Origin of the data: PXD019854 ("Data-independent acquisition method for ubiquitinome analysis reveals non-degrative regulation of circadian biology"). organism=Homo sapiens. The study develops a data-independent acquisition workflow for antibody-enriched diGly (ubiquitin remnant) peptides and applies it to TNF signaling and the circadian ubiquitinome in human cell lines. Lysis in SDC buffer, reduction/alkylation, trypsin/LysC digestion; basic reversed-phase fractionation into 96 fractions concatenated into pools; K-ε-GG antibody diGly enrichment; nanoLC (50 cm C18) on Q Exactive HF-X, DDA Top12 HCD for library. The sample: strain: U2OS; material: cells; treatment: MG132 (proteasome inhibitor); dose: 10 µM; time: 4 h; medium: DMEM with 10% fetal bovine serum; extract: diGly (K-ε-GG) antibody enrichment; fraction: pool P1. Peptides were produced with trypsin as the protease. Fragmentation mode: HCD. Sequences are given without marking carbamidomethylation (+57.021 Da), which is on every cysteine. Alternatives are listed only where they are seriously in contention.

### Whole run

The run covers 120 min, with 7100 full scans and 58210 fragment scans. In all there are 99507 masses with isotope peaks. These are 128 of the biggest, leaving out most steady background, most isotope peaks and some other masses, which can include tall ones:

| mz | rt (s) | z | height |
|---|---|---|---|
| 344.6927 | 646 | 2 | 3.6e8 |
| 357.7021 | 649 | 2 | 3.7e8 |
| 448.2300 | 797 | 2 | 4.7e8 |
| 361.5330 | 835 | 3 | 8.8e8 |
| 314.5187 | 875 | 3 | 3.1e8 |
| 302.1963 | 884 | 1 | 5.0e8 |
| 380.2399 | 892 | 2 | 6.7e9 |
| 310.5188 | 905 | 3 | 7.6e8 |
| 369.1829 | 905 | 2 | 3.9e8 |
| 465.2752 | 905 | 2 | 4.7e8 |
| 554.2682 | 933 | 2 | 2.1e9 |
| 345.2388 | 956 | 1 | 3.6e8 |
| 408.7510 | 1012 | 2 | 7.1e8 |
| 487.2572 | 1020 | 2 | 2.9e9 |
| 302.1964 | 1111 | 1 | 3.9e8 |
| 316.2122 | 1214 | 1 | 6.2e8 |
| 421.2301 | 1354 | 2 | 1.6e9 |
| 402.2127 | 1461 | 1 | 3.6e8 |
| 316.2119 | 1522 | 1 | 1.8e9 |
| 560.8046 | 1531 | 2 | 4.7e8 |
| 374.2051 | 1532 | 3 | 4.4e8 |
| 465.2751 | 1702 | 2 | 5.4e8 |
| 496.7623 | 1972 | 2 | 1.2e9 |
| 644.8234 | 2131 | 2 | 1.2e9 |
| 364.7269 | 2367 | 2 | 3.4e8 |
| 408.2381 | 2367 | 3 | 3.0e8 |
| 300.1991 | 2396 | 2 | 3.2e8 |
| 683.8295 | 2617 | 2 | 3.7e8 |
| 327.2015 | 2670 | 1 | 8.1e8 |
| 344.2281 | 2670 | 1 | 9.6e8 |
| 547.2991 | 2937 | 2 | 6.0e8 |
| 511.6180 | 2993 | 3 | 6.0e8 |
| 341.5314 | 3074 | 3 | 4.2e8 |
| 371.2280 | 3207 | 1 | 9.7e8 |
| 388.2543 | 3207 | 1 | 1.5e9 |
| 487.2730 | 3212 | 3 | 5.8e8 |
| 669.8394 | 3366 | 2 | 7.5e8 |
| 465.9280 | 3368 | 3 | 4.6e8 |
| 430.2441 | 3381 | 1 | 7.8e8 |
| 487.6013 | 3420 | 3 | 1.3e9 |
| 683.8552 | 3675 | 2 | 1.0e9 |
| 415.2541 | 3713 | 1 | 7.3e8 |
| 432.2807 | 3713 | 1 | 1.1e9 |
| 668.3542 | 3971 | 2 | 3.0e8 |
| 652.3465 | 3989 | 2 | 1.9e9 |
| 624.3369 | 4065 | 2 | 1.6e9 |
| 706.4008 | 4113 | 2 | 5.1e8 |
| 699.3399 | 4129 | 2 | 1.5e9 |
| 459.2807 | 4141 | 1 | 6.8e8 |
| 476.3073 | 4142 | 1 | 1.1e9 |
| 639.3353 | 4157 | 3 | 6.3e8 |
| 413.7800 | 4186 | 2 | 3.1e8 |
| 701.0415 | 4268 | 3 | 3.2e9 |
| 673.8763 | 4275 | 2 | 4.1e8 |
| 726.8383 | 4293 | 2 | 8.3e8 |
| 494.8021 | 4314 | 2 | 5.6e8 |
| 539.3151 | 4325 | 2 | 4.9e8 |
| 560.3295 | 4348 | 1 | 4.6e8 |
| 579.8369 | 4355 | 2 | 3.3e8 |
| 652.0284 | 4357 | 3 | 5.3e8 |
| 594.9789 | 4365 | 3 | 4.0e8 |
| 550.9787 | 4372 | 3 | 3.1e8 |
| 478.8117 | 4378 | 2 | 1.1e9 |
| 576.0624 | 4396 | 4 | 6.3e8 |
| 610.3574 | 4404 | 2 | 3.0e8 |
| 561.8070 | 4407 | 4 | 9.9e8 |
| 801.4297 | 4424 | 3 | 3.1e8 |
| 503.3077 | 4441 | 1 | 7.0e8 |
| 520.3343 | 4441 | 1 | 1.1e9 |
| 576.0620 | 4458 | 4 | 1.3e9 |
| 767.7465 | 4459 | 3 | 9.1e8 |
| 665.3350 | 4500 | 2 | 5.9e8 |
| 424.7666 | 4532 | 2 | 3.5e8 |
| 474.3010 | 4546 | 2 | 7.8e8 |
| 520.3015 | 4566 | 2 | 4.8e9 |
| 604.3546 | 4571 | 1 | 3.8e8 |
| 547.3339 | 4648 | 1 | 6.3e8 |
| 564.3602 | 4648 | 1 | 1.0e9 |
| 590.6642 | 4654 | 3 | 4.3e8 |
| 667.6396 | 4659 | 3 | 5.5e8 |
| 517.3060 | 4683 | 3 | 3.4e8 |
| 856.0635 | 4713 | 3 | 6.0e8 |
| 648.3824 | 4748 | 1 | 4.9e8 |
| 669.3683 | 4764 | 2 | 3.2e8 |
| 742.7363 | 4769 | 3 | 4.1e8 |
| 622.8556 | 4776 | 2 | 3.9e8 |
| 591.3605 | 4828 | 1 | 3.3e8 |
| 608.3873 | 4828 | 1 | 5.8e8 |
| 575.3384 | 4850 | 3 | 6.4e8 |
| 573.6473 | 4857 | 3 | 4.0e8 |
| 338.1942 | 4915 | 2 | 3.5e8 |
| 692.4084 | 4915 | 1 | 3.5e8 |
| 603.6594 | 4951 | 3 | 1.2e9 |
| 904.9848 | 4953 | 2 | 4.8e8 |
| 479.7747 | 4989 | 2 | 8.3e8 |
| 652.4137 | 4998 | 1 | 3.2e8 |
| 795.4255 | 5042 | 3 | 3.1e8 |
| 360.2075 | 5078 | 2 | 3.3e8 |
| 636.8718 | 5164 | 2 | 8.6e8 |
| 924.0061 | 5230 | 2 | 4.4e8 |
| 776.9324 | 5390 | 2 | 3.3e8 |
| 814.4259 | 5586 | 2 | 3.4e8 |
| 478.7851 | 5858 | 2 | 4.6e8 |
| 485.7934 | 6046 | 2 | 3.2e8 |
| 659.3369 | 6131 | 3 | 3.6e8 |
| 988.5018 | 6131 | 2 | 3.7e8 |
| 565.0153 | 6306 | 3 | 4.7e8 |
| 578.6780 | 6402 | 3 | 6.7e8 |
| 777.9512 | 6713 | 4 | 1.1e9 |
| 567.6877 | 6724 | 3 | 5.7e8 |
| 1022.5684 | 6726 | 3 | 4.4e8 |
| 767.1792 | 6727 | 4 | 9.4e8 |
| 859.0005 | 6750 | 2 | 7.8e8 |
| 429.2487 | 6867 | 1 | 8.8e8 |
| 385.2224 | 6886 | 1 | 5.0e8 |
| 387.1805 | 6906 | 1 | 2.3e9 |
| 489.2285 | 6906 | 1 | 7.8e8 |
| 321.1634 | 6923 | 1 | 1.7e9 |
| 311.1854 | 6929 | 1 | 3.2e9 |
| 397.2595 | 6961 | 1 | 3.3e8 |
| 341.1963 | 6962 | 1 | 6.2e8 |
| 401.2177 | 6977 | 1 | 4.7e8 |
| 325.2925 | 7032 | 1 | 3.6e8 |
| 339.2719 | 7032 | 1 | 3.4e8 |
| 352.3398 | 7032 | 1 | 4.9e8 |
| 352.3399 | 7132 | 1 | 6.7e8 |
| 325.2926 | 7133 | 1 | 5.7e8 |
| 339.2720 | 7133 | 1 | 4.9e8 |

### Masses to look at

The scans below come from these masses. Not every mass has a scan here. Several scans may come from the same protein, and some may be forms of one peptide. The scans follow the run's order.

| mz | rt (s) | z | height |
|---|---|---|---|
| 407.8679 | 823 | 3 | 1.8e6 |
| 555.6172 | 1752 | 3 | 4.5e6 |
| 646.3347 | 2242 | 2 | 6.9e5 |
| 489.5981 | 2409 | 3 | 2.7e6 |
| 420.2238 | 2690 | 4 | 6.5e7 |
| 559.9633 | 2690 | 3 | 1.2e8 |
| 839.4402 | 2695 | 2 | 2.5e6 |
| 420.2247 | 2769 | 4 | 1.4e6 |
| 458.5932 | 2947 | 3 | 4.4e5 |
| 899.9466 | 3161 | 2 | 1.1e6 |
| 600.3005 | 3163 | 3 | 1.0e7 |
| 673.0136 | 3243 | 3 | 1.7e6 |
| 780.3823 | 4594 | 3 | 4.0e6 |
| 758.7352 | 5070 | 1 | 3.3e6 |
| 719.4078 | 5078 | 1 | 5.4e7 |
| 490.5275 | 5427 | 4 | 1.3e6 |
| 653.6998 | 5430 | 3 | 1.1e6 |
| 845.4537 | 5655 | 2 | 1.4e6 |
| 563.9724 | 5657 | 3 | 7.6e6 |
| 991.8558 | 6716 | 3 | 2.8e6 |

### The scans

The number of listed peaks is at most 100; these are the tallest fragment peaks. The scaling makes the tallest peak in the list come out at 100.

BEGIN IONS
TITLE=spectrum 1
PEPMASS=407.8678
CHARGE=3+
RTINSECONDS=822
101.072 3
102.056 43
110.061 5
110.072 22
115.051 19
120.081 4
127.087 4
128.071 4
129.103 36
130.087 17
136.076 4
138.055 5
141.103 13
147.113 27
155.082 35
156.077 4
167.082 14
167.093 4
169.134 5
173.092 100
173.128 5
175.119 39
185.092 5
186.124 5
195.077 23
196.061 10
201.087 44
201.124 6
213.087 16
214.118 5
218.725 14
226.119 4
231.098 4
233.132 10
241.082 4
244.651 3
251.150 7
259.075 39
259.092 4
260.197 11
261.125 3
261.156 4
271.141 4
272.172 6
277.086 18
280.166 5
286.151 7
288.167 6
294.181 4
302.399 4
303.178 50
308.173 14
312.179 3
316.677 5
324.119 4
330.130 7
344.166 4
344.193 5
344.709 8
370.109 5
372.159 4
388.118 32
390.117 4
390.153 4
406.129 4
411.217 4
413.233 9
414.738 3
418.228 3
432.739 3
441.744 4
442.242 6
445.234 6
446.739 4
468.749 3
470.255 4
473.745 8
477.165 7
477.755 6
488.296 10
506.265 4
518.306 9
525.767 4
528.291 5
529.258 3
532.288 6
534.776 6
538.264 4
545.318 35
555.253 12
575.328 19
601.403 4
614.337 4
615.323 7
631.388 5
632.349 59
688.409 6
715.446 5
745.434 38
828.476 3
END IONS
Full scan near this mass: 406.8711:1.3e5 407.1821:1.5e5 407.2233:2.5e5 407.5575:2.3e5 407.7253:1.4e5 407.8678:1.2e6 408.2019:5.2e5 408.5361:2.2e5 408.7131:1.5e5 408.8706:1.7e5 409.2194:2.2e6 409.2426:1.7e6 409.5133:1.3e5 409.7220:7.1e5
Peak assignments: 101.07 immonium Q, 102.06 immonium E, 173.09 a2, 175.12 y1, 201.09 b2, 286.15 y2-NH3, 303.18 y2, 316.68 y4²⁺, 330.13 b3, 388.12 internal-EEM[Oxidation]-H2O, 406.13 internal-EEM[Oxidation], 414.74 y6-CH4SO²⁺, 446.74 y6²⁺, 477.17 b4, 528.29 y3-NH3, 545.32 y3, 614.34 y4-H2O, 615.32 y4-NH3, 632.35 y4, 745.43 y5, 828.48 y6-CH4SO
ID: AEEM[Oxidation]LSK[GG]QR - 0.99
Protein: Growth factor receptor-bound protein 2 (GRB2, P62993)

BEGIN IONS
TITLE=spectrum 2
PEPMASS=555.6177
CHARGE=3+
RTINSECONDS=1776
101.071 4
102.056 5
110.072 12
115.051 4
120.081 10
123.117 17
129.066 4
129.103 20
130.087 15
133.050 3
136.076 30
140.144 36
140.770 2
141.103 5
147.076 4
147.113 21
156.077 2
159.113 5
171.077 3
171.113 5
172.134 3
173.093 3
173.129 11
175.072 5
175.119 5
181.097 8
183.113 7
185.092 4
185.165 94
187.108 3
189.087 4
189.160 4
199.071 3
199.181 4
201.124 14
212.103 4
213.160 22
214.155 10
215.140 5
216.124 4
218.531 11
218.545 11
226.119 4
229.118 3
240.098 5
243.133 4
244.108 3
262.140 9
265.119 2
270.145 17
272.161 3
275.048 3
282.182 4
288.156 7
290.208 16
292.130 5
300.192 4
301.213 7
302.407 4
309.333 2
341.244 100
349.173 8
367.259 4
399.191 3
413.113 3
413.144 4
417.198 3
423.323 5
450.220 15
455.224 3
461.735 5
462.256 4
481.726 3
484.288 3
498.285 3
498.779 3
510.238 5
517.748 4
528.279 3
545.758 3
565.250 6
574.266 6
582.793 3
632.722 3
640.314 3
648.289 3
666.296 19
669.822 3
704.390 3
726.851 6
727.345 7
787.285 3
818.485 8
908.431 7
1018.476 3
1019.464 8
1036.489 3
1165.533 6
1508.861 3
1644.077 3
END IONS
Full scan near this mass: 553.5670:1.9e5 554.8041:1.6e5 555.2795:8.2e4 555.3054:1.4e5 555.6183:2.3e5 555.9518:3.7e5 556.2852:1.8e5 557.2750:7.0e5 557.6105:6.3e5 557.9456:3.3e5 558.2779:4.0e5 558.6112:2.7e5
Peak assignments: 101.07 immonium Q, 102.06 immonium E, 129.10 y1-H2O, 130.09 y1-NH3, 147.11 y1, 185.17 a2, 213.16 b2, 262.14 y2, 270.15 internal-ISS-H2O, 282.18 b3-H2O, 288.16 internal-ISS, 300.19 b3, 349.17 y3, 417.20 internal-SSIE, 450.22 y4, 510.24 y8-NH3²⁺, 565.25 y5, 574.27 y9-H2O²⁺, 648.29 y6-H2O, 666.30 y6, 726.85 y12²⁺, 908.43 y7, 1018.48 y8-H2O, 1019.46 y8-NH3, 1036.49 y8, 1165.53 y9
ID: VISSIEQK[GG]TDTSDK - 0.99
Protein: 14-3-3 protein theta (YWHAQ, P27348)

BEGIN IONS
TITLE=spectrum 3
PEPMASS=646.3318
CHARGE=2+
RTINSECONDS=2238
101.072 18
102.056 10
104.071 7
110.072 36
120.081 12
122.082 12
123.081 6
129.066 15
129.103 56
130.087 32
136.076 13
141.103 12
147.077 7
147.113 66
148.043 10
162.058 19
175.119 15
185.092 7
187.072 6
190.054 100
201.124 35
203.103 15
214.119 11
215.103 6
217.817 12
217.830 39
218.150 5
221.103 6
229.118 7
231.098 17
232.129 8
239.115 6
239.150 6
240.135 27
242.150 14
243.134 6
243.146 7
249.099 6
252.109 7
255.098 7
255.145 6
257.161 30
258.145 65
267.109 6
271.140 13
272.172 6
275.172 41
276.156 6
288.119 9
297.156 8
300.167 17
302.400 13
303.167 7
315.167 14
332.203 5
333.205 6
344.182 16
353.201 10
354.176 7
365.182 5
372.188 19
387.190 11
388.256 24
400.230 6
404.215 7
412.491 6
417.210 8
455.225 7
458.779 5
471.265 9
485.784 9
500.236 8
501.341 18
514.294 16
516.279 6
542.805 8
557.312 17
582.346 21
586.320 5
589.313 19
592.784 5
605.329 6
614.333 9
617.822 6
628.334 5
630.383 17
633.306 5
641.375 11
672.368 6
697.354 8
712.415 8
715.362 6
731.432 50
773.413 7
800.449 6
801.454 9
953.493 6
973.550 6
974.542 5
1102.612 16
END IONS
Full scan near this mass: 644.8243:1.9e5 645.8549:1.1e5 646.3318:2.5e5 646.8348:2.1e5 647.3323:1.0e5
Peak assignments: 101.07 immonium Q, 102.06 immonium E, 129.10 y1-H2O, 130.09 y1-NH3, 147.11 y1, 162.06 a1, 190.05 b1, 255.10 b2-CH4SO, 257.16 y2-H2O, 258.15 y2-NH3, 275.17 y2, 344.18 internal-TEL, 388.26 y3, 501.34 y4, 542.81 y8-H2O²⁺, 586.32 internal-K[GG]TEL, 614.33 prec-CH4SO²⁺, 630.38 y5, 731.43 y6, 953.49 b7-CH4SO, 1102.61 y8
ID: [Acetyl]-M[Oxidation]EK[GG]TELIQK - 0.99
Protein: 14-3-3 protein theta (YWHAQ, P27348)
Looks chimeric with: TEGYEAGLAPQR (2+), giving 175.12 y1, 231.10 b2, 288.12 b3, 400.23 y3, 471.27 y4, 641.38 y6, 712.42 y7

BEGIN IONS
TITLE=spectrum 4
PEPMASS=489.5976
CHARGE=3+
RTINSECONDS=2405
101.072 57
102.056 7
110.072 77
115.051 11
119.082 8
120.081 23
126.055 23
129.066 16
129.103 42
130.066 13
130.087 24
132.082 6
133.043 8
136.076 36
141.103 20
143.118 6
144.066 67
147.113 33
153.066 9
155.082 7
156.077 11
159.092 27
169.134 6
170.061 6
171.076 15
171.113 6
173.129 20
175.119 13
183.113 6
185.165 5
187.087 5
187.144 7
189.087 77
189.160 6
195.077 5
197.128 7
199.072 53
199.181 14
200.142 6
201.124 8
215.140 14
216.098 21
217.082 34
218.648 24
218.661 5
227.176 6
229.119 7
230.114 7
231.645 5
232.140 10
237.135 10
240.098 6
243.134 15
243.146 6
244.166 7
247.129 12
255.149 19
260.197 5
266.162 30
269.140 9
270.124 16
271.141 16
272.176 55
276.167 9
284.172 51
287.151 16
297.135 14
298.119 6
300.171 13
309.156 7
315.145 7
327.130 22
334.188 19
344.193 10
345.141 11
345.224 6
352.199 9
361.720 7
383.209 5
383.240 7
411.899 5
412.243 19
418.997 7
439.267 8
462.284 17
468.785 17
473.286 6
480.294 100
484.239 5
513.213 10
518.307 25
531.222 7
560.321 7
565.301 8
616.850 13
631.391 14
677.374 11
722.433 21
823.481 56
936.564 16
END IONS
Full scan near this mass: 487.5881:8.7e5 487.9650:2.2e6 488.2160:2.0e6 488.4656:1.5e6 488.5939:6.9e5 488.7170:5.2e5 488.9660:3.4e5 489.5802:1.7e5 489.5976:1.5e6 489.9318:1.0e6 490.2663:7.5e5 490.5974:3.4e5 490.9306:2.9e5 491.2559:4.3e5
Peak assignments: 101.07 immonium Q, 110.07 immonium H, 129.10 y1-H2O, 130.09 y1-NH3, 147.11 y1, 159.09 immonium W, 169.13 internal-PV-CO, 187.14 internal-IT-CO, 189.09 a2, 197.13 internal-PV, 199.07 b2-H2O, 215.14 internal-IT, 217.08 b2, 230.11 internal-TQ, 232.14 y4-NH3²⁺, 237.14 internal-VH, 266.16 y2-H2O, 272.18 internal-WI-CO, 284.17 y2, 287.15 internal-QW-CO, 300.17 internal-WI, 315.15 internal-QW, 327.13 b3-H2O, 334.19 internal-PVH, 344.19 internal-TK[GG], 345.14 b3, 361.72 y5²⁺, 383.24 y3, 412.24 y6²⁺, 439.27 internal-K[GG]PV, 462.28 y4-H2O, 468.79 y7²⁺, 480.29 y4, 513.21 b4-H2O, 531.22 b4, 616.85 y9-H2O²⁺, 722.43 y5, 823.48 y6, 936.56 y7
ID: DTQWITK[GG]PVHK - 0.99
Protein: Large ribosomal subunit protein eL15 (RPL15, P61313)

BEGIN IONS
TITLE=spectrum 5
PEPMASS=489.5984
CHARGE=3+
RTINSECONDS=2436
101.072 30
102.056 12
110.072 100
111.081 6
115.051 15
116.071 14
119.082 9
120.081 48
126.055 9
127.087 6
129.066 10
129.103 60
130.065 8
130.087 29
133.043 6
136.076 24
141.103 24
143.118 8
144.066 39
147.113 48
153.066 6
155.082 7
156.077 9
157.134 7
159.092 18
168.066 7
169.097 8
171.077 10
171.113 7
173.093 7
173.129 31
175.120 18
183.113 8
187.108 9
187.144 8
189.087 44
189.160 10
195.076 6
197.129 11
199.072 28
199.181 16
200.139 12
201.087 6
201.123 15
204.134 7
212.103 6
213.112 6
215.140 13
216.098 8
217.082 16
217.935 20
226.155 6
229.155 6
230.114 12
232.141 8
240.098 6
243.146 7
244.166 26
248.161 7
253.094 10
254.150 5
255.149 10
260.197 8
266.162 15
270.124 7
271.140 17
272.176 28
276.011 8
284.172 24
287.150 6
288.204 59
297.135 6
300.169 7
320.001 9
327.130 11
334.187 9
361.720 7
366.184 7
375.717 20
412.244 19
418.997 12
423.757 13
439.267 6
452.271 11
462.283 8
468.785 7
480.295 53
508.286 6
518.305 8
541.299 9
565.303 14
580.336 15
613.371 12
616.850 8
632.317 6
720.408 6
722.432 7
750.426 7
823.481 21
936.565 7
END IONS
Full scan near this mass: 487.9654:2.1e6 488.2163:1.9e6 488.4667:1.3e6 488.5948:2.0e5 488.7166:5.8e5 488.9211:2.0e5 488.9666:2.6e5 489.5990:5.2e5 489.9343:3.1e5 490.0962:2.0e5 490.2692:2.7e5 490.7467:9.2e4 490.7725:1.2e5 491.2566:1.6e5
Same precursor as scan 4. Shared peaks include that scan's y2, y4, y5, y5²⁺, y6, y6²⁺, y7 and y7²⁺.
Peak assignments: 101.07 immonium Q, 110.07 immonium H, 129.10 y1-H2O, 130.09 y1-NH3, 147.11 y1, 159.09 immonium W, 189.09 a2, 199.07 b2-H2O, 217.08 b2, 232.14 y4-NH3²⁺, 266.16 y2-H2O, 284.17 y2, 327.13 b3-H2O, 334.19 internal-PVH, 361.72 y5²⁺, 412.24 y6²⁺, 439.27 internal-K[GG]PV, 462.28 y4-H2O, 468.79 y7²⁺, 480.30 y4, 616.85 y9-H2O²⁺, 722.43 y5, 823.48 y6, 936.57 y7
ID: DTQWITK[GG]PVHK - 0.99
Protein: Large ribosomal subunit protein eL15 (RPL15, P61313)

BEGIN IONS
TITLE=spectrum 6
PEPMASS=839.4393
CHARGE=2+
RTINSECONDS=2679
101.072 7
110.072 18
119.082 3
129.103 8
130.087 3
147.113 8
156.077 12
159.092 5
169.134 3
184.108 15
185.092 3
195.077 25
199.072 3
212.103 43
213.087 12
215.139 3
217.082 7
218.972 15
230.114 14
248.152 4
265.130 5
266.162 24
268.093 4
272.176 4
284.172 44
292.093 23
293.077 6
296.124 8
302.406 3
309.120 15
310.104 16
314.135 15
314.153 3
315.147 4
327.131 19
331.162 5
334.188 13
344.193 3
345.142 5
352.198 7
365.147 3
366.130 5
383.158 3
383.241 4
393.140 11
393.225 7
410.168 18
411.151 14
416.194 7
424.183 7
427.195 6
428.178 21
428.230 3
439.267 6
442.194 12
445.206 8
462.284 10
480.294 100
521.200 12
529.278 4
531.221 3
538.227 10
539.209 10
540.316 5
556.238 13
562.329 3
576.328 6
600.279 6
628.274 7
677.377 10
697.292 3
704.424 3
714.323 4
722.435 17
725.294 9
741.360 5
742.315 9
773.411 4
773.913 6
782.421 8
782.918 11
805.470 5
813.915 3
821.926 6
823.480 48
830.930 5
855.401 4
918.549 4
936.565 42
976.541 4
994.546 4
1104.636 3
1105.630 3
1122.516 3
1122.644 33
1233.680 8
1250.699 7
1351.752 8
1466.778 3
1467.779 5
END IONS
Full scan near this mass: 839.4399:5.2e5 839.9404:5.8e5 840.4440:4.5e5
Compared with scan 5, the neutral mass is about 211.09 Da heavier. Recurring here: that scan's y1, y2, y4, y5, y6 and y7. Shifted by that mass: that scan's b2 to 428.18 (b4 here).
Peak assignments: 101.07 immonium Q, 110.07 immonium H, 129.10 y1-H2O, 130.09 y1-NH3, 147.11 y1, 159.09 immonium W, 184.11 a2, 185.09 internal-PD-CO, 195.08 b2-NH3, 199.07 internal-DT-H2O, 212.10 b2, 213.09 internal-PD, 215.14 internal-IT, 217.08 internal-DT, 230.11 internal-TQ, 266.16 y2-H2O, 284.17 y2, 296.12 internal-PDT-H2O, 309.12 b3-H2O, 310.10 b3-NH3, 314.14 internal-PDT, 315.15 internal-QW, 327.13 b3, 334.19 internal-PVH, 344.19 internal-TK[GG], 345.14 internal-DTQ, 383.24 y3, 410.17 b4-H2O, 411.15 b4-NH3, 416.19 internal-TQW, 428.18 b4, 428.23 internal-QWI, 439.27 internal-K[GG]PV, 442.19 internal-PDTQ, 462.28 y4-H2O, 480.29 y4, 529.28 internal-TQWI, 531.22 internal-DTQW, 538.23 b5-H2O, 539.21 b5-NH3, 540.32 internal-TK[GG]PV, 556.24 b5, 576.33 internal-K[GG]PVH, 628.27 internal-PDTQW, 714.32 a6, 722.44 y5, 725.29 b6-NH3, 741.36 internal-PDTQWI, 742.32 b6, 773.41 y12-H2O²⁺, 773.91 y12-NH3²⁺, 782.42 y12²⁺, 782.92 y12²⁺ 13C, 805.47 y6-H2O, 823.48 y6, 830.93 prec-NH3²⁺, 855.40 b7, 918.55 y7-H2O, 936.57 y7, 1104.64 y8-H2O, 1105.63 y8-H2O 13C, 1122.64 y8, 1233.68 y9-NH3, 1250.70 y9, 1351.75 y10, 1466.78 y11, 1467.78 y11 13C
ID: NPDTQWITK[GG]PVHK - 0.99
Protein: Large ribosomal subunit protein eL15 (RPL15, P61313)

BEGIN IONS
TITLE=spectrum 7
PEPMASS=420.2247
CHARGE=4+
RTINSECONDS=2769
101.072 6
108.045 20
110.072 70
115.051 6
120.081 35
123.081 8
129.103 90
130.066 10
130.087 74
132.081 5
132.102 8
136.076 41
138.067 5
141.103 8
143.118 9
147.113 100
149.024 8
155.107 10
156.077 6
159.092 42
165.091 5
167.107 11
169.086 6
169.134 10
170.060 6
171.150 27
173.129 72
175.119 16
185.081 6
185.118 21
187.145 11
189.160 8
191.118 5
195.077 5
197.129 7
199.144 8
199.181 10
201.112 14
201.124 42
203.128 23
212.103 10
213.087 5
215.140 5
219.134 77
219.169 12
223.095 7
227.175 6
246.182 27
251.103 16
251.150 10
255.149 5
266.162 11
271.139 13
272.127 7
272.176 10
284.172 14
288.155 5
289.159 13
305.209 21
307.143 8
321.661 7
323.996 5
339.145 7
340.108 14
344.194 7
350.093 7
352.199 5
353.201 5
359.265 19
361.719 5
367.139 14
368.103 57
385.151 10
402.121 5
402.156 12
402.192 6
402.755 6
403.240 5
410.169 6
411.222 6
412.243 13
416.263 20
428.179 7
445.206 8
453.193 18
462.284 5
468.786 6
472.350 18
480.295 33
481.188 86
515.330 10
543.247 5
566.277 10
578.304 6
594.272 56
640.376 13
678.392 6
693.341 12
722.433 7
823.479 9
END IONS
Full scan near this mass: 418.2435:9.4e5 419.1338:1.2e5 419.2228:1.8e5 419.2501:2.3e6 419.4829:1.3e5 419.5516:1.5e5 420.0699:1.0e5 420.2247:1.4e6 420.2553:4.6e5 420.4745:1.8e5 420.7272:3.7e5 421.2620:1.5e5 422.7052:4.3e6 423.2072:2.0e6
The same neutral mass as scan 6, at another charge. The peaks in common include scan 6's b2, b4, y1, y2, y4, y5 and y6.
Peak assignments: 101.07 immonium Q, 110.07 immonium H, 129.10 y1-H2O, 130.09 y1-NH3, 147.11 y1, 159.09 immonium W, 195.08 b2-NH3, 212.10 b2, 266.16 y2-H2O, 284.17 y2, 361.72 y5²⁺, 403.24 y6-H2O²⁺, 410.17 b4-H2O, 412.24 y6²⁺, 428.18 b4, 462.28 y4-H2O, 468.79 y7²⁺, 480.30 y4, 722.43 y5, 823.48 y6
ID: NPDTQWITK[GG]PVHK - 0.99
Protein: Large ribosomal subunit protein eL15 (RPL15, P61313)

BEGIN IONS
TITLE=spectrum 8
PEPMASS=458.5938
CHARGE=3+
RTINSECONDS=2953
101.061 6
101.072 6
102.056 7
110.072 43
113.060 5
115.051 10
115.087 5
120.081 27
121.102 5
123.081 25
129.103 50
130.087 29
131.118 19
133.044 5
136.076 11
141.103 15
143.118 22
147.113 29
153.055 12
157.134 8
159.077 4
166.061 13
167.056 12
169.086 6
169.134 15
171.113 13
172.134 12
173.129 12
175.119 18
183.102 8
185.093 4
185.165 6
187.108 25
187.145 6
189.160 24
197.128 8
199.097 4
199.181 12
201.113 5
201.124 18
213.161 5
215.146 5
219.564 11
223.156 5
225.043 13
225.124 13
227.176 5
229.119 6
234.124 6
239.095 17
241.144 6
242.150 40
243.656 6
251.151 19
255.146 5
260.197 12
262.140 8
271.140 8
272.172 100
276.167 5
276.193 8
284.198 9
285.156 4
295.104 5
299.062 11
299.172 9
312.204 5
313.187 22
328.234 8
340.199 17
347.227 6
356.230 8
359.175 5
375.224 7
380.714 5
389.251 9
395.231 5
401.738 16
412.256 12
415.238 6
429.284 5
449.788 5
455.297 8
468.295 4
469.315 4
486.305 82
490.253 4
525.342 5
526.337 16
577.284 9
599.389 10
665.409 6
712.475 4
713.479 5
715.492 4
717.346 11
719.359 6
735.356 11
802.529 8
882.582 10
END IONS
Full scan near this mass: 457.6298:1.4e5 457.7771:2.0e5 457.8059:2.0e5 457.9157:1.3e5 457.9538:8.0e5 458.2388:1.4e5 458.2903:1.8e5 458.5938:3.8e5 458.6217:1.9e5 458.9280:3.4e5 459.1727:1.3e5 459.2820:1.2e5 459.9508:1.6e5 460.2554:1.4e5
Peak assignments: 129.10 y1-H2O, 130.09 y1-NH3, 147.11 y1, 262.14 y2, 328.23 a2, 356.23 b2, 359.18 y7-H2O²⁺, 375.22 y3, 455.30 b3, 490.25 y4, 526.34 b4, 577.28 y5, 717.35 y7-H2O, 735.36 y7
ID: K[GG]IVAIGTSDLDK - 0.90
Protein: Glutamate--cysteine ligase regulatory subunit (GCLM, P48507)

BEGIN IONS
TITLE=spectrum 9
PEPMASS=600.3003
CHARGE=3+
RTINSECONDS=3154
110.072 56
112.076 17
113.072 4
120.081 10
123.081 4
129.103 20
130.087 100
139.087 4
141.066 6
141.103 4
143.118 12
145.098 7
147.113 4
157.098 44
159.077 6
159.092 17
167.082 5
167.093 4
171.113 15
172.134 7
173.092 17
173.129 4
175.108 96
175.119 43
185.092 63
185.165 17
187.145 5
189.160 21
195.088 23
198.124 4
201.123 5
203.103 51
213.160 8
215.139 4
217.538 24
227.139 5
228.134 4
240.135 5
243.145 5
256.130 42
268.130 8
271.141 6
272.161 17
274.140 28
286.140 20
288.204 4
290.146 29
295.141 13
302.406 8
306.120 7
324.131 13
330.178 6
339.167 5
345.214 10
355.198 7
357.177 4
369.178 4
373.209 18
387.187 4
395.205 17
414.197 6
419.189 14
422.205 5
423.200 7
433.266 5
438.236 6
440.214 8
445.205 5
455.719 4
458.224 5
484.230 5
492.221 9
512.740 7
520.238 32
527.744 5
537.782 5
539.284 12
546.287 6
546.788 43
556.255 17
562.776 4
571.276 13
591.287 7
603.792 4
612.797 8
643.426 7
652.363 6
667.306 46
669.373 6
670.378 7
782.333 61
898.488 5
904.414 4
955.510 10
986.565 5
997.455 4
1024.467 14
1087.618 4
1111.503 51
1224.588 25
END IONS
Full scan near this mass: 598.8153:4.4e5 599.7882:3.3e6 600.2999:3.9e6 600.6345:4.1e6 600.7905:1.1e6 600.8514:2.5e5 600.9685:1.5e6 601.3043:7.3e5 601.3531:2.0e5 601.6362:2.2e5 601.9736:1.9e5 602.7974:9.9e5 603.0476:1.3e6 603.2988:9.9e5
Peak assignments: 120.08 immonium F, 143.12 internal-AV-CO, 145.10 internal-TA-CO, 171.11 internal-AV, 173.09 internal-TA, 173.13 internal-IS-CO, 175.11 a2, 175.12 y1, 185.09 b2-H2O, 185.17 internal-VI-CO, 201.12 internal-IS, 203.10 b2, 213.16 internal-VI, 256.13 internal-TTA-H2O, 272.16 internal-TAV, 274.14 internal-TTA, 286.14 b3-H2O, 290.15 y2, 330.18 internal-SK[GG], 373.21 internal-TTAV, 387.19 b4-H2O, 419.19 y3, 445.21 internal-SK[GG]D, 458.22 b5-H2O, 512.74 y7²⁺, 520.24 y4, 556.26 y8²⁺, 603.79 y9-H2O²⁺, 612.80 y9²⁺, 667.31 y5, 670.38 b7-H2O, 782.33 y6, 1024.47 y7, 1111.50 y8, 1224.59 y9
ID: TTTTAVISK[GG]DFTEDR - 0.99
Protein: Diphosphomevalonate decarboxylase (MVD, P53602)

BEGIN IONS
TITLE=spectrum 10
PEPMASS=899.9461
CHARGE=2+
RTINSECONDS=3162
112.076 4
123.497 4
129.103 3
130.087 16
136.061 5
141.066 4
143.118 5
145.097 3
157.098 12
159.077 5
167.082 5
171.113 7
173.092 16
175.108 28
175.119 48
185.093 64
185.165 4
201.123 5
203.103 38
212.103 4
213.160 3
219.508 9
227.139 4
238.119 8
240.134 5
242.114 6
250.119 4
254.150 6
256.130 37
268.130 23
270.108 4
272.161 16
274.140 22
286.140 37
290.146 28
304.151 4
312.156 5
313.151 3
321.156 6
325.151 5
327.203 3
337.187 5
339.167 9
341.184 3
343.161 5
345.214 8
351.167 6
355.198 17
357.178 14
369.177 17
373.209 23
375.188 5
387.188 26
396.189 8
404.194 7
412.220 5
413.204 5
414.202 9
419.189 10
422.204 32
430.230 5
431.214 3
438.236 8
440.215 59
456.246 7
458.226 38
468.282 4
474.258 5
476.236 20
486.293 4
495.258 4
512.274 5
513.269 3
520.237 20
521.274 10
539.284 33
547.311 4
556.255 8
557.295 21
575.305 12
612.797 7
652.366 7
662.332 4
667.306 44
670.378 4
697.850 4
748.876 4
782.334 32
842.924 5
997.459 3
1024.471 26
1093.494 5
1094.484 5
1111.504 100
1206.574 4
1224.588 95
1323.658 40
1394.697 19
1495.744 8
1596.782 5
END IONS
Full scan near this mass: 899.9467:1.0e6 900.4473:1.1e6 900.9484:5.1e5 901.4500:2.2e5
The same neutral mass as scan 9, in a different charge state and at about the same time. Shared peaks include scan 9's y4, y5, y6, y7, y8, y8²⁺, y9 and y9²⁺.
Peak assignments: 143.12 internal-AV-CO, 145.10 internal-TA-CO, 171.11 internal-AV, 173.09 internal-TA, 175.11 a2, 175.12 y1, 185.09 b2-H2O, 185.17 internal-VI-CO, 201.12 internal-IS, 203.10 b2, 213.16 internal-VI, 254.15 internal-TAV-H2O, 256.13 internal-TTA-H2O, 272.16 internal-TAV, 274.14 internal-TTA, 286.14 b3-H2O, 290.15 y2, 304.15 b3, 373.21 internal-TTAV, 375.19 internal-TTTA, 387.19 b4-H2O, 419.19 y3, 458.23 b5-H2O, 476.24 b5, 520.24 y4, 547.31 a6, 556.26 y8²⁺, 557.30 b6-H2O, 575.31 b6, 612.80 y9²⁺, 662.33 y10²⁺, 667.31 y5, 670.38 b7-H2O, 697.85 y11²⁺, 782.33 y6, 1024.47 y7, 1093.49 y8-H2O, 1094.48 y8-NH3, 1111.50 y8, 1206.57 y9-H2O, 1224.59 y9, 1323.66 y10, 1394.70 y11, 1495.74 y12, 1596.78 y13
ID: TTTTAVISK[GG]DFTEDR - 0.99
Protein: Diphosphomevalonate decarboxylase (MVD, P53602)

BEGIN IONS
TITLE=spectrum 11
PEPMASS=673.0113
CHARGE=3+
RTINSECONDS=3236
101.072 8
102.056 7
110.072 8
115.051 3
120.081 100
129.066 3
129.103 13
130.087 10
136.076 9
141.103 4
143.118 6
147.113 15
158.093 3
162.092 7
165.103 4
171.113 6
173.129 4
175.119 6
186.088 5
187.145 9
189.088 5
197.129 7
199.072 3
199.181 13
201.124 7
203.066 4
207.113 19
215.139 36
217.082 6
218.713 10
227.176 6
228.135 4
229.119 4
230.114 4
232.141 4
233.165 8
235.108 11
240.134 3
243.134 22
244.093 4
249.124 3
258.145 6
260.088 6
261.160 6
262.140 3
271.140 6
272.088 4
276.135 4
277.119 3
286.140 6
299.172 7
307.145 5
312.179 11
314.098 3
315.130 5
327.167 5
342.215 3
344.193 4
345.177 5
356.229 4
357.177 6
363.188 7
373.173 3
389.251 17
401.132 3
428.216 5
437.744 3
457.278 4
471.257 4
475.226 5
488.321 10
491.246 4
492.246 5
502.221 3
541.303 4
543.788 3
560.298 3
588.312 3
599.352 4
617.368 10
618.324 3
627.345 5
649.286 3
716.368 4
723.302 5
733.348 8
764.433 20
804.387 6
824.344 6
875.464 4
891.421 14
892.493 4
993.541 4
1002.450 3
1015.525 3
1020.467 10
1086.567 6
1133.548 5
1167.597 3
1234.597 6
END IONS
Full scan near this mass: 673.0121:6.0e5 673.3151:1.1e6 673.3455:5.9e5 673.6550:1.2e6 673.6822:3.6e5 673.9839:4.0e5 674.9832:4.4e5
Peak assignments: 101.07 immonium Q, 102.06 immonium E, 129.10 y1-H2O, 130.09 y1-NH3, 147.11 y1, 215.14 a2, 243.13 b2, 262.14 y2, 299.17 internal-NAL, 315.13 internal-ENA, 345.18 y3-H2O, 357.18 b3, 363.19 y3, 428.22 b4, 457.28 internal-LK[GG]T, 491.25 y4, 502.22 y9-NH3²⁺, 541.30 b5, 733.35 y6, 804.39 y7, 891.42 y8, 1002.45 y9-H2O, 1020.47 y9, 1133.55 y10, 1234.60 y11
ID: IENALK[GG]TIESANQQTDK - 0.99
Protein: Signal recognition particle subunit SRP72 (SRP72, O76094)

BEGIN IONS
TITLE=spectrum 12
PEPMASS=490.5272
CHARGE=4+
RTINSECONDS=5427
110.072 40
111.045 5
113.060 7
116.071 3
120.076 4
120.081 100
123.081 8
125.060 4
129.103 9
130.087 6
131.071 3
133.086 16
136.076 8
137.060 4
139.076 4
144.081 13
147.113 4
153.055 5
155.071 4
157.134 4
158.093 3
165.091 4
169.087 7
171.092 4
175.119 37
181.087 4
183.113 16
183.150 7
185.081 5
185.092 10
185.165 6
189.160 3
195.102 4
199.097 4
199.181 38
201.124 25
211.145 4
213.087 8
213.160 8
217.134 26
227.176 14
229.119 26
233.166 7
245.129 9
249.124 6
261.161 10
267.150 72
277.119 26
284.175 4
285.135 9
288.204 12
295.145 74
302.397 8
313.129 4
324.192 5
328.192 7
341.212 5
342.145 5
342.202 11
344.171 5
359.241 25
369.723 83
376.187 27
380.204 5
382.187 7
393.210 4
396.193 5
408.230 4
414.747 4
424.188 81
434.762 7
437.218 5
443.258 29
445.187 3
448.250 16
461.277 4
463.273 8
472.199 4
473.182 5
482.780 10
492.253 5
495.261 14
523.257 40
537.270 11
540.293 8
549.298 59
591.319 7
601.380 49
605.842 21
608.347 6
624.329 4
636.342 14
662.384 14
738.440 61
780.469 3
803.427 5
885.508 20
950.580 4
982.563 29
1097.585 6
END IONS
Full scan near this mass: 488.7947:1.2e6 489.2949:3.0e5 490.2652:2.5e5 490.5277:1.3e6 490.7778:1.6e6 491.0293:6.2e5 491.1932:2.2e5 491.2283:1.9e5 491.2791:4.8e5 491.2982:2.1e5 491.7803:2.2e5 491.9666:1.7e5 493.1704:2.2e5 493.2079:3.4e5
Peak assignments: 110.07 immonium H, 120.08 immonium F, 158.09 y1-NH3, 175.12 y1, 185.09 internal-DP-CO, 185.17 internal-VI-CO, 199.18 internal-IL-CO, 201.12 internal-EV-CO, 213.09 internal-DP, 213.16 internal-VI, 217.13 internal-PF-CO, 227.18 internal-IL, 229.12 internal-EV, 245.13 internal-PF, 249.12 internal-FE-CO, 267.15 a2, 277.12 internal-FE, 285.14 internal-FH, 288.20 y2, 295.15 b2, 324.19 internal-EVI-H2O, 328.19 y7³⁺, 342.20 internal-EVI, 359.24 y3, 369.72 y5²⁺, 376.19 internal-FEV, 380.20 internal-HK[GG], 382.19 internal-PFH, 396.19 a3, 424.19 b3, 443.26 y6²⁺, 495.26 a4, 523.26 b4, 540.29 y8-H2O²⁺, 549.30 y8²⁺, 601.38 y4, 605.84 y9²⁺, 608.35 a5, 624.33 internal-PFHK[GG], 636.34 b5, 662.38 y10²⁺, 738.44 y5, 885.51 y6, 982.56 y7, 1097.59 y8
ID: FFEVILIDPFHK[GG]AIR - 0.99
Protein: Large ribosomal subunit protein eL15 (RPL15, P61313)

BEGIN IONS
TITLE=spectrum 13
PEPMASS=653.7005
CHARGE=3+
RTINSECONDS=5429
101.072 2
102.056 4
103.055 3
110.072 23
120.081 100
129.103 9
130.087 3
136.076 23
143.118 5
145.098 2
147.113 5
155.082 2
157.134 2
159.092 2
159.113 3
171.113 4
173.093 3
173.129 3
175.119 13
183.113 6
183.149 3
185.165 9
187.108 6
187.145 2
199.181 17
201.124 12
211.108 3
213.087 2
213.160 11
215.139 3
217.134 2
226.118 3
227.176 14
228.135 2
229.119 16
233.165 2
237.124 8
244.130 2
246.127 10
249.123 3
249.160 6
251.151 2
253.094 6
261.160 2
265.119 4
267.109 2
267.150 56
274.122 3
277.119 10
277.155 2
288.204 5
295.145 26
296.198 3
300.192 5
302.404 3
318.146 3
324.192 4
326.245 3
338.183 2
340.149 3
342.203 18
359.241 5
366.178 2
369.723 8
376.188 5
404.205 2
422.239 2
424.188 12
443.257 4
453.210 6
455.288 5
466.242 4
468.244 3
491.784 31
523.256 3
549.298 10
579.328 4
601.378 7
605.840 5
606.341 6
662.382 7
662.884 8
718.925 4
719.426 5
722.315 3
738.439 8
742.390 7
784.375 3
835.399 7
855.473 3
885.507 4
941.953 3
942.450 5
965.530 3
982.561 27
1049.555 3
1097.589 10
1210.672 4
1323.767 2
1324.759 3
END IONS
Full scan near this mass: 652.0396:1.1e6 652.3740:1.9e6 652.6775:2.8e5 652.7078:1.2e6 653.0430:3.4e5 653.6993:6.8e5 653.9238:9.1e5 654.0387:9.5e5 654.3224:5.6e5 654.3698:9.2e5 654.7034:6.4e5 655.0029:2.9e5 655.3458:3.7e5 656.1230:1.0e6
Same neutral mass as scan 12, in a different charge state and at about the same time. The peaks in common include scan 12's y5²⁺, y6, y6²⁺, y7, y8, y8²⁺, y9²⁺ and y10²⁺.
Peak assignments: 102.06 immonium E, 110.07 immonium H, 120.08 immonium F, 175.12 y1, 185.17 internal-VI-CO, 199.18 internal-IL-CO, 201.12 internal-EV-CO, 211.11 internal-EV-H2O, 213.09 internal-DP, 213.16 internal-VI, 227.18 internal-IL, 229.12 internal-EV, 249.12 internal-FE-CO, 267.15 a2, 277.12 internal-FE, 288.20 y2, 295.15 b2, 324.19 internal-EVI-H2O, 326.25 internal-VIL, 342.20 internal-EVI, 359.24 y3, 369.72 y5²⁺, 376.19 internal-FEV, 424.19 b3, 443.26 y6²⁺, 455.29 internal-EVIL, 491.78 y7²⁺, 523.26 b4, 549.30 y8²⁺, 601.38 y4, 605.84 y9²⁺, 606.34 y9²⁺ 13C, 662.38 y10²⁺, 662.88 y10²⁺ 13C, 718.93 y11²⁺, 719.43 y11²⁺ 13C, 738.44 y5, 885.51 y6, 965.53 y7-NH3, 982.56 y7, 1097.59 y8, 1210.67 y9, 1323.77 y10
ID: FFEVILIDPFHK[GG]AIR - 0.99
Protein: Large ribosomal subunit protein eL15 (RPL15, P61313)

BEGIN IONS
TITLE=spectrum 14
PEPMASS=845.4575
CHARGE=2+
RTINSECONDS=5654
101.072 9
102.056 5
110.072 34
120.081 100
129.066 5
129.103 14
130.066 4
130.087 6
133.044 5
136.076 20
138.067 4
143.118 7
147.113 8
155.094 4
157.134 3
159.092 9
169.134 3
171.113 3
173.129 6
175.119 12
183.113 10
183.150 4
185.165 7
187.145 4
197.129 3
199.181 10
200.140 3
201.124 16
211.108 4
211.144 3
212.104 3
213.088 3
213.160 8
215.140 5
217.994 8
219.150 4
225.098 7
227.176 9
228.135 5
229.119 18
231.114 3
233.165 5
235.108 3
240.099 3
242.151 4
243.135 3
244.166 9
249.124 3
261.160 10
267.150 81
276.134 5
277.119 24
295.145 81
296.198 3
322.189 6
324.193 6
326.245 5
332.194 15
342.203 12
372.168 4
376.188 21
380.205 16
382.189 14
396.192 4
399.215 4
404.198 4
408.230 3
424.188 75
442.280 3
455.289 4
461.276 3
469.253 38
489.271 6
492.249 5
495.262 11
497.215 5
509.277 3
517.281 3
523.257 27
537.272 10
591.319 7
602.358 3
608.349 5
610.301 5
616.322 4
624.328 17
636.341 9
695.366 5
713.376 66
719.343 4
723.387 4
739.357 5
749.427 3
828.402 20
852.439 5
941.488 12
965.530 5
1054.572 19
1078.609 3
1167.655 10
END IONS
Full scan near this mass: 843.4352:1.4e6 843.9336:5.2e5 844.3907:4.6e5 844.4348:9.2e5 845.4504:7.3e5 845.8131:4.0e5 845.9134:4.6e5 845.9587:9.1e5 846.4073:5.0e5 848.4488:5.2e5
Relative to scan 13, this peptide measures about 269.18 Da lighter. The peaks in common include scan 13's b2, b3 and b4. Shifted by that mass: that scan's y4 to 332.19 (y2 here), y5 to 469.25 (y3 here), y6 to 616.32 (y4 here), y7 to 713.38 (y5 here), y8 to 828.40 (y6 here).
Peak assignments: 102.06 immonium E, 110.07 immonium H, 120.08 immonium F, 185.17 internal-VI-CO, 199.18 internal-IL-CO, 201.12 internal-EV-CO, 211.11 internal-EV-H2O, 213.09 internal-DP, 213.16 internal-VI, 227.18 internal-IL, 229.12 internal-EV, 249.12 internal-FE-CO, 267.15 a2, 277.12 internal-FE, 295.15 b2, 324.19 internal-EVI-H2O, 326.25 internal-VIL, 332.19 y2, 342.20 internal-EVI, 376.19 internal-FEV, 380.21 internal-HK[GG], 382.19 internal-PFH, 396.19 a3, 424.19 b3, 455.29 internal-EVIL, 469.25 y3, 489.27 internal-FEVI, 495.26 a4, 497.22 internal-DPFH, 523.26 b4, 608.35 a5, 616.32 y4, 624.33 internal-PFHK[GG], 636.34 b5, 713.38 y5, 749.43 b6, 828.40 y6, 941.49 y7, 1054.57 y8, 1167.66 y9
ID: FFEVILIDPFHK[GG]A - 0.99
Protein: Large ribosomal subunit protein eL15 (RPL15, P61313)

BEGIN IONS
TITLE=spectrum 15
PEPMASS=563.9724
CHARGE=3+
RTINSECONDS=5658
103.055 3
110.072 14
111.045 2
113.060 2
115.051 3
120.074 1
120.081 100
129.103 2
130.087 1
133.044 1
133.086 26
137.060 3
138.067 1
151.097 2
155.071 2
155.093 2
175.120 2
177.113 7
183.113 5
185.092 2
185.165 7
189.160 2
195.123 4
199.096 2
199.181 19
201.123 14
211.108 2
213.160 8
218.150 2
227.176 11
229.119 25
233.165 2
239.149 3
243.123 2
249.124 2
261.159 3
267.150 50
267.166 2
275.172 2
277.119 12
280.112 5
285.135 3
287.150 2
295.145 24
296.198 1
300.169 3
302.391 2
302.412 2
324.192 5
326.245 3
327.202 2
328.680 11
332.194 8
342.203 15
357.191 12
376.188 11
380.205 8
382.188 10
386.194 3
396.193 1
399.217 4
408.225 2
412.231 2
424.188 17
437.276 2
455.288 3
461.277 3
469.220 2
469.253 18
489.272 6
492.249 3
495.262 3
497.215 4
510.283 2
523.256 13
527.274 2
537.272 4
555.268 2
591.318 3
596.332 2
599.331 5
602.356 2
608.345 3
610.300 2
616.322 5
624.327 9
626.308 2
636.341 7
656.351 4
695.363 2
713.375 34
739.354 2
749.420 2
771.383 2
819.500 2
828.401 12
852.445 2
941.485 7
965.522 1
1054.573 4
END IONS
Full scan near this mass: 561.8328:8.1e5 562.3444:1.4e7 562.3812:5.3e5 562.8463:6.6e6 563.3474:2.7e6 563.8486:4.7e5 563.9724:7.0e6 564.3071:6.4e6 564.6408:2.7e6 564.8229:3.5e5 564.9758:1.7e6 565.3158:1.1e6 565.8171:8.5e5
The same neutral mass as scan 14, at another charge and at about the same time. Shared peaks include that scan's b6, y2, y3, y4, y5, y6, y7 and y8.
Peak assignments: 110.07 immonium H, 120.08 immonium F, 185.17 internal-VI-CO, 199.18 internal-IL-CO, 201.12 internal-EV-CO, 211.11 internal-EV-H2O, 213.16 internal-VI, 227.18 internal-IL, 229.12 internal-EV, 249.12 internal-FE-CO, 267.15 a2, 277.12 internal-FE, 285.14 internal-FH, 295.15 b2, 324.19 internal-EVI-H2O, 326.25 internal-VIL, 332.19 y2, 342.20 internal-EVI, 357.19 y5²⁺, 376.19 internal-FEV, 380.21 internal-HK[GG], 382.19 internal-PFH, 396.19 a3, 424.19 b3, 455.29 internal-EVIL, 469.25 y3, 489.27 internal-FEVI, 495.26 a4, 497.22 internal-DPFH, 523.26 b4, 527.27 internal-FHK[GG], 608.35 a5, 616.32 y4, 624.33 internal-PFHK[GG], 636.34 b5, 713.38 y5, 749.42 b6, 828.40 y6, 941.49 y7, 1054.57 y8
ID: FFEVILIDPFHK[GG]A - 0.99
Protein: Large ribosomal subunit protein eL15 (RPL15, P61313)

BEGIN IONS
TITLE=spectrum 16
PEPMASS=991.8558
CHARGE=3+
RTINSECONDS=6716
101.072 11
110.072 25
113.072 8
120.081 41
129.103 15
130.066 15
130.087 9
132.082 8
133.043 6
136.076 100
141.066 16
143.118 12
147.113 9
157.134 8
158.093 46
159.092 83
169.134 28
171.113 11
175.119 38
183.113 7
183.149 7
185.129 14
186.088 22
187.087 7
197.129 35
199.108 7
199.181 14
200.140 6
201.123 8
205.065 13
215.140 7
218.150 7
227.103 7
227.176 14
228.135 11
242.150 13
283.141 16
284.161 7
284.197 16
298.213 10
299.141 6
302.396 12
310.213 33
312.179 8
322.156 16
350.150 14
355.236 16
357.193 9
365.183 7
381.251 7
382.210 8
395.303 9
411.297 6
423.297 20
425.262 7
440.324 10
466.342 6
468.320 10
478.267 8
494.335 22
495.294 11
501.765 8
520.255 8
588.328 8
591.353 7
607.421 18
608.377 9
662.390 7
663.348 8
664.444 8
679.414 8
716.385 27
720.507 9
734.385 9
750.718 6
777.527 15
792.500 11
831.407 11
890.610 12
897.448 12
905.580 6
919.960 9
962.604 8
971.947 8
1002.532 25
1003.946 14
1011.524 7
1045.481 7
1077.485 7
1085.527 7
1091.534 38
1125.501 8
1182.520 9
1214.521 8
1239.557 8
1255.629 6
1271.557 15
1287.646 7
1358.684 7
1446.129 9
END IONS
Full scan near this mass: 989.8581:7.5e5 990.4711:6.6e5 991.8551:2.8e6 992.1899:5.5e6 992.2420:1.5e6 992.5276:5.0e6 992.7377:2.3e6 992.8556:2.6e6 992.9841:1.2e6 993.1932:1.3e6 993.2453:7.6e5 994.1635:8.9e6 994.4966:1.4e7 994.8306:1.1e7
Peak assignments: 120.08 immonium F, 129.10 y1-H2O, 130.09 y1-NH3, 133.04 immonium C(cam), 136.08 immonium Y, 143.12 a2, 147.11 y1, 171.11 b2, 200.14 y2-H2O, 201.12 y2-NH3, 218.15 y2, 242.15 internal-GLA, 284.20 b3, 298.21 internal-LAL, 355.24 b4, 440.32 a5, 468.32 b5, 501.77 y9²⁺, 663.35 y6, 1002.53 y9
ID: LGLALNFSVFYYEILNNPELACTLAK - 0.85; none of these - 0.15
Protein: 14-3-3 protein theta (YWHAQ, P27348)
Looks chimeric with: NAPVLLALLGIWYINCFGCETHAM[Oxidation]LPYDQYLHR (4+), giving 175.12 y1, 186.09 b2, 283.14 b3, 312.18 y2, 382.21 b4, 425.26 y3, 495.29 b5, 588.33 y4, 608.38 b6, 679.41 b7, 716.39 y5, 792.50 b8, 905.58 b9, 962.60 b10, 1091.53 y8

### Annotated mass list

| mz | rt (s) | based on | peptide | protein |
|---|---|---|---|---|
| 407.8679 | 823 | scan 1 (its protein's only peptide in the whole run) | AEEM[Oxidation]LSK[GG]QR | GRB2 (rests on one peptide) |
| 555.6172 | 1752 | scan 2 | VISSIEQK[GG]TDTSDK | YWHAQ |
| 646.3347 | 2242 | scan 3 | [Acetyl]-M[Oxidation]EK[GG]TELIQK | YWHAQ |
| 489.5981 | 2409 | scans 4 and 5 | DTQWITK[GG]PVHK | RPL15 |
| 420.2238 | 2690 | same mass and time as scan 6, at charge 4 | NPDTQWITK[GG]PVHK | RPL15 |
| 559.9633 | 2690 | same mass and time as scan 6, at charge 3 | NPDTQWITK[GG]PVHK | RPL15 |
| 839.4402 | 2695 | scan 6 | NPDTQWITK[GG]PVHK | RPL15 |
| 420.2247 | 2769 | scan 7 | NPDTQWITK[GG]PVHK | RPL15 |
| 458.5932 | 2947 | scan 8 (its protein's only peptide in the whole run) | K[GG]IVAIGTSDLDK | GCLM (rests on one peptide) |
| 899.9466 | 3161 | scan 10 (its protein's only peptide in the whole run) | TTTTAVISK[GG]DFTEDR | MVD (rests on one peptide) |
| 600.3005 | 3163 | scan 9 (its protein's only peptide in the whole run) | TTTTAVISK[GG]DFTEDR | MVD (rests on one peptide) |
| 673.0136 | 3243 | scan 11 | IENALK[GG]TIESANQQTDK | SRP72 |
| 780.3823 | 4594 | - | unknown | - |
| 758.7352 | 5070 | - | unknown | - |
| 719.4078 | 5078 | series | probably an ethoxylated polymer, in a series with steps of C2H4O | - |
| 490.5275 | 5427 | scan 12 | FFEVILIDPFHK[GG]AIR | RPL15 |
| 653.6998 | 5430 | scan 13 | FFEVILIDPFHK[GG]AIR | RPL15 |
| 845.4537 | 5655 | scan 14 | FFEVILIDPFHK[GG]A | RPL15 |
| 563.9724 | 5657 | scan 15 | FFEVILIDPFHK[GG]A | RPL15 |
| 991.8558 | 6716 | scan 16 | LGLALNFSVFYYEILNNPELACTLAK | YWHAQ |

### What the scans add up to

- Scans 2, 3 and 16: 3 peptides of 14-3-3 protein theta (YWHAQ, P27348). These scans cover residues 1-9, 61-74 and 168-193 of its 245 residues.
- Scans 4, 5, 6, 7, 12, 13, 14 and 15: 4 peptides of Large ribosomal subunit protein eL15 (RPL15, P61313). These scans cover residues 129-143 and 145-157 of its 204 residues.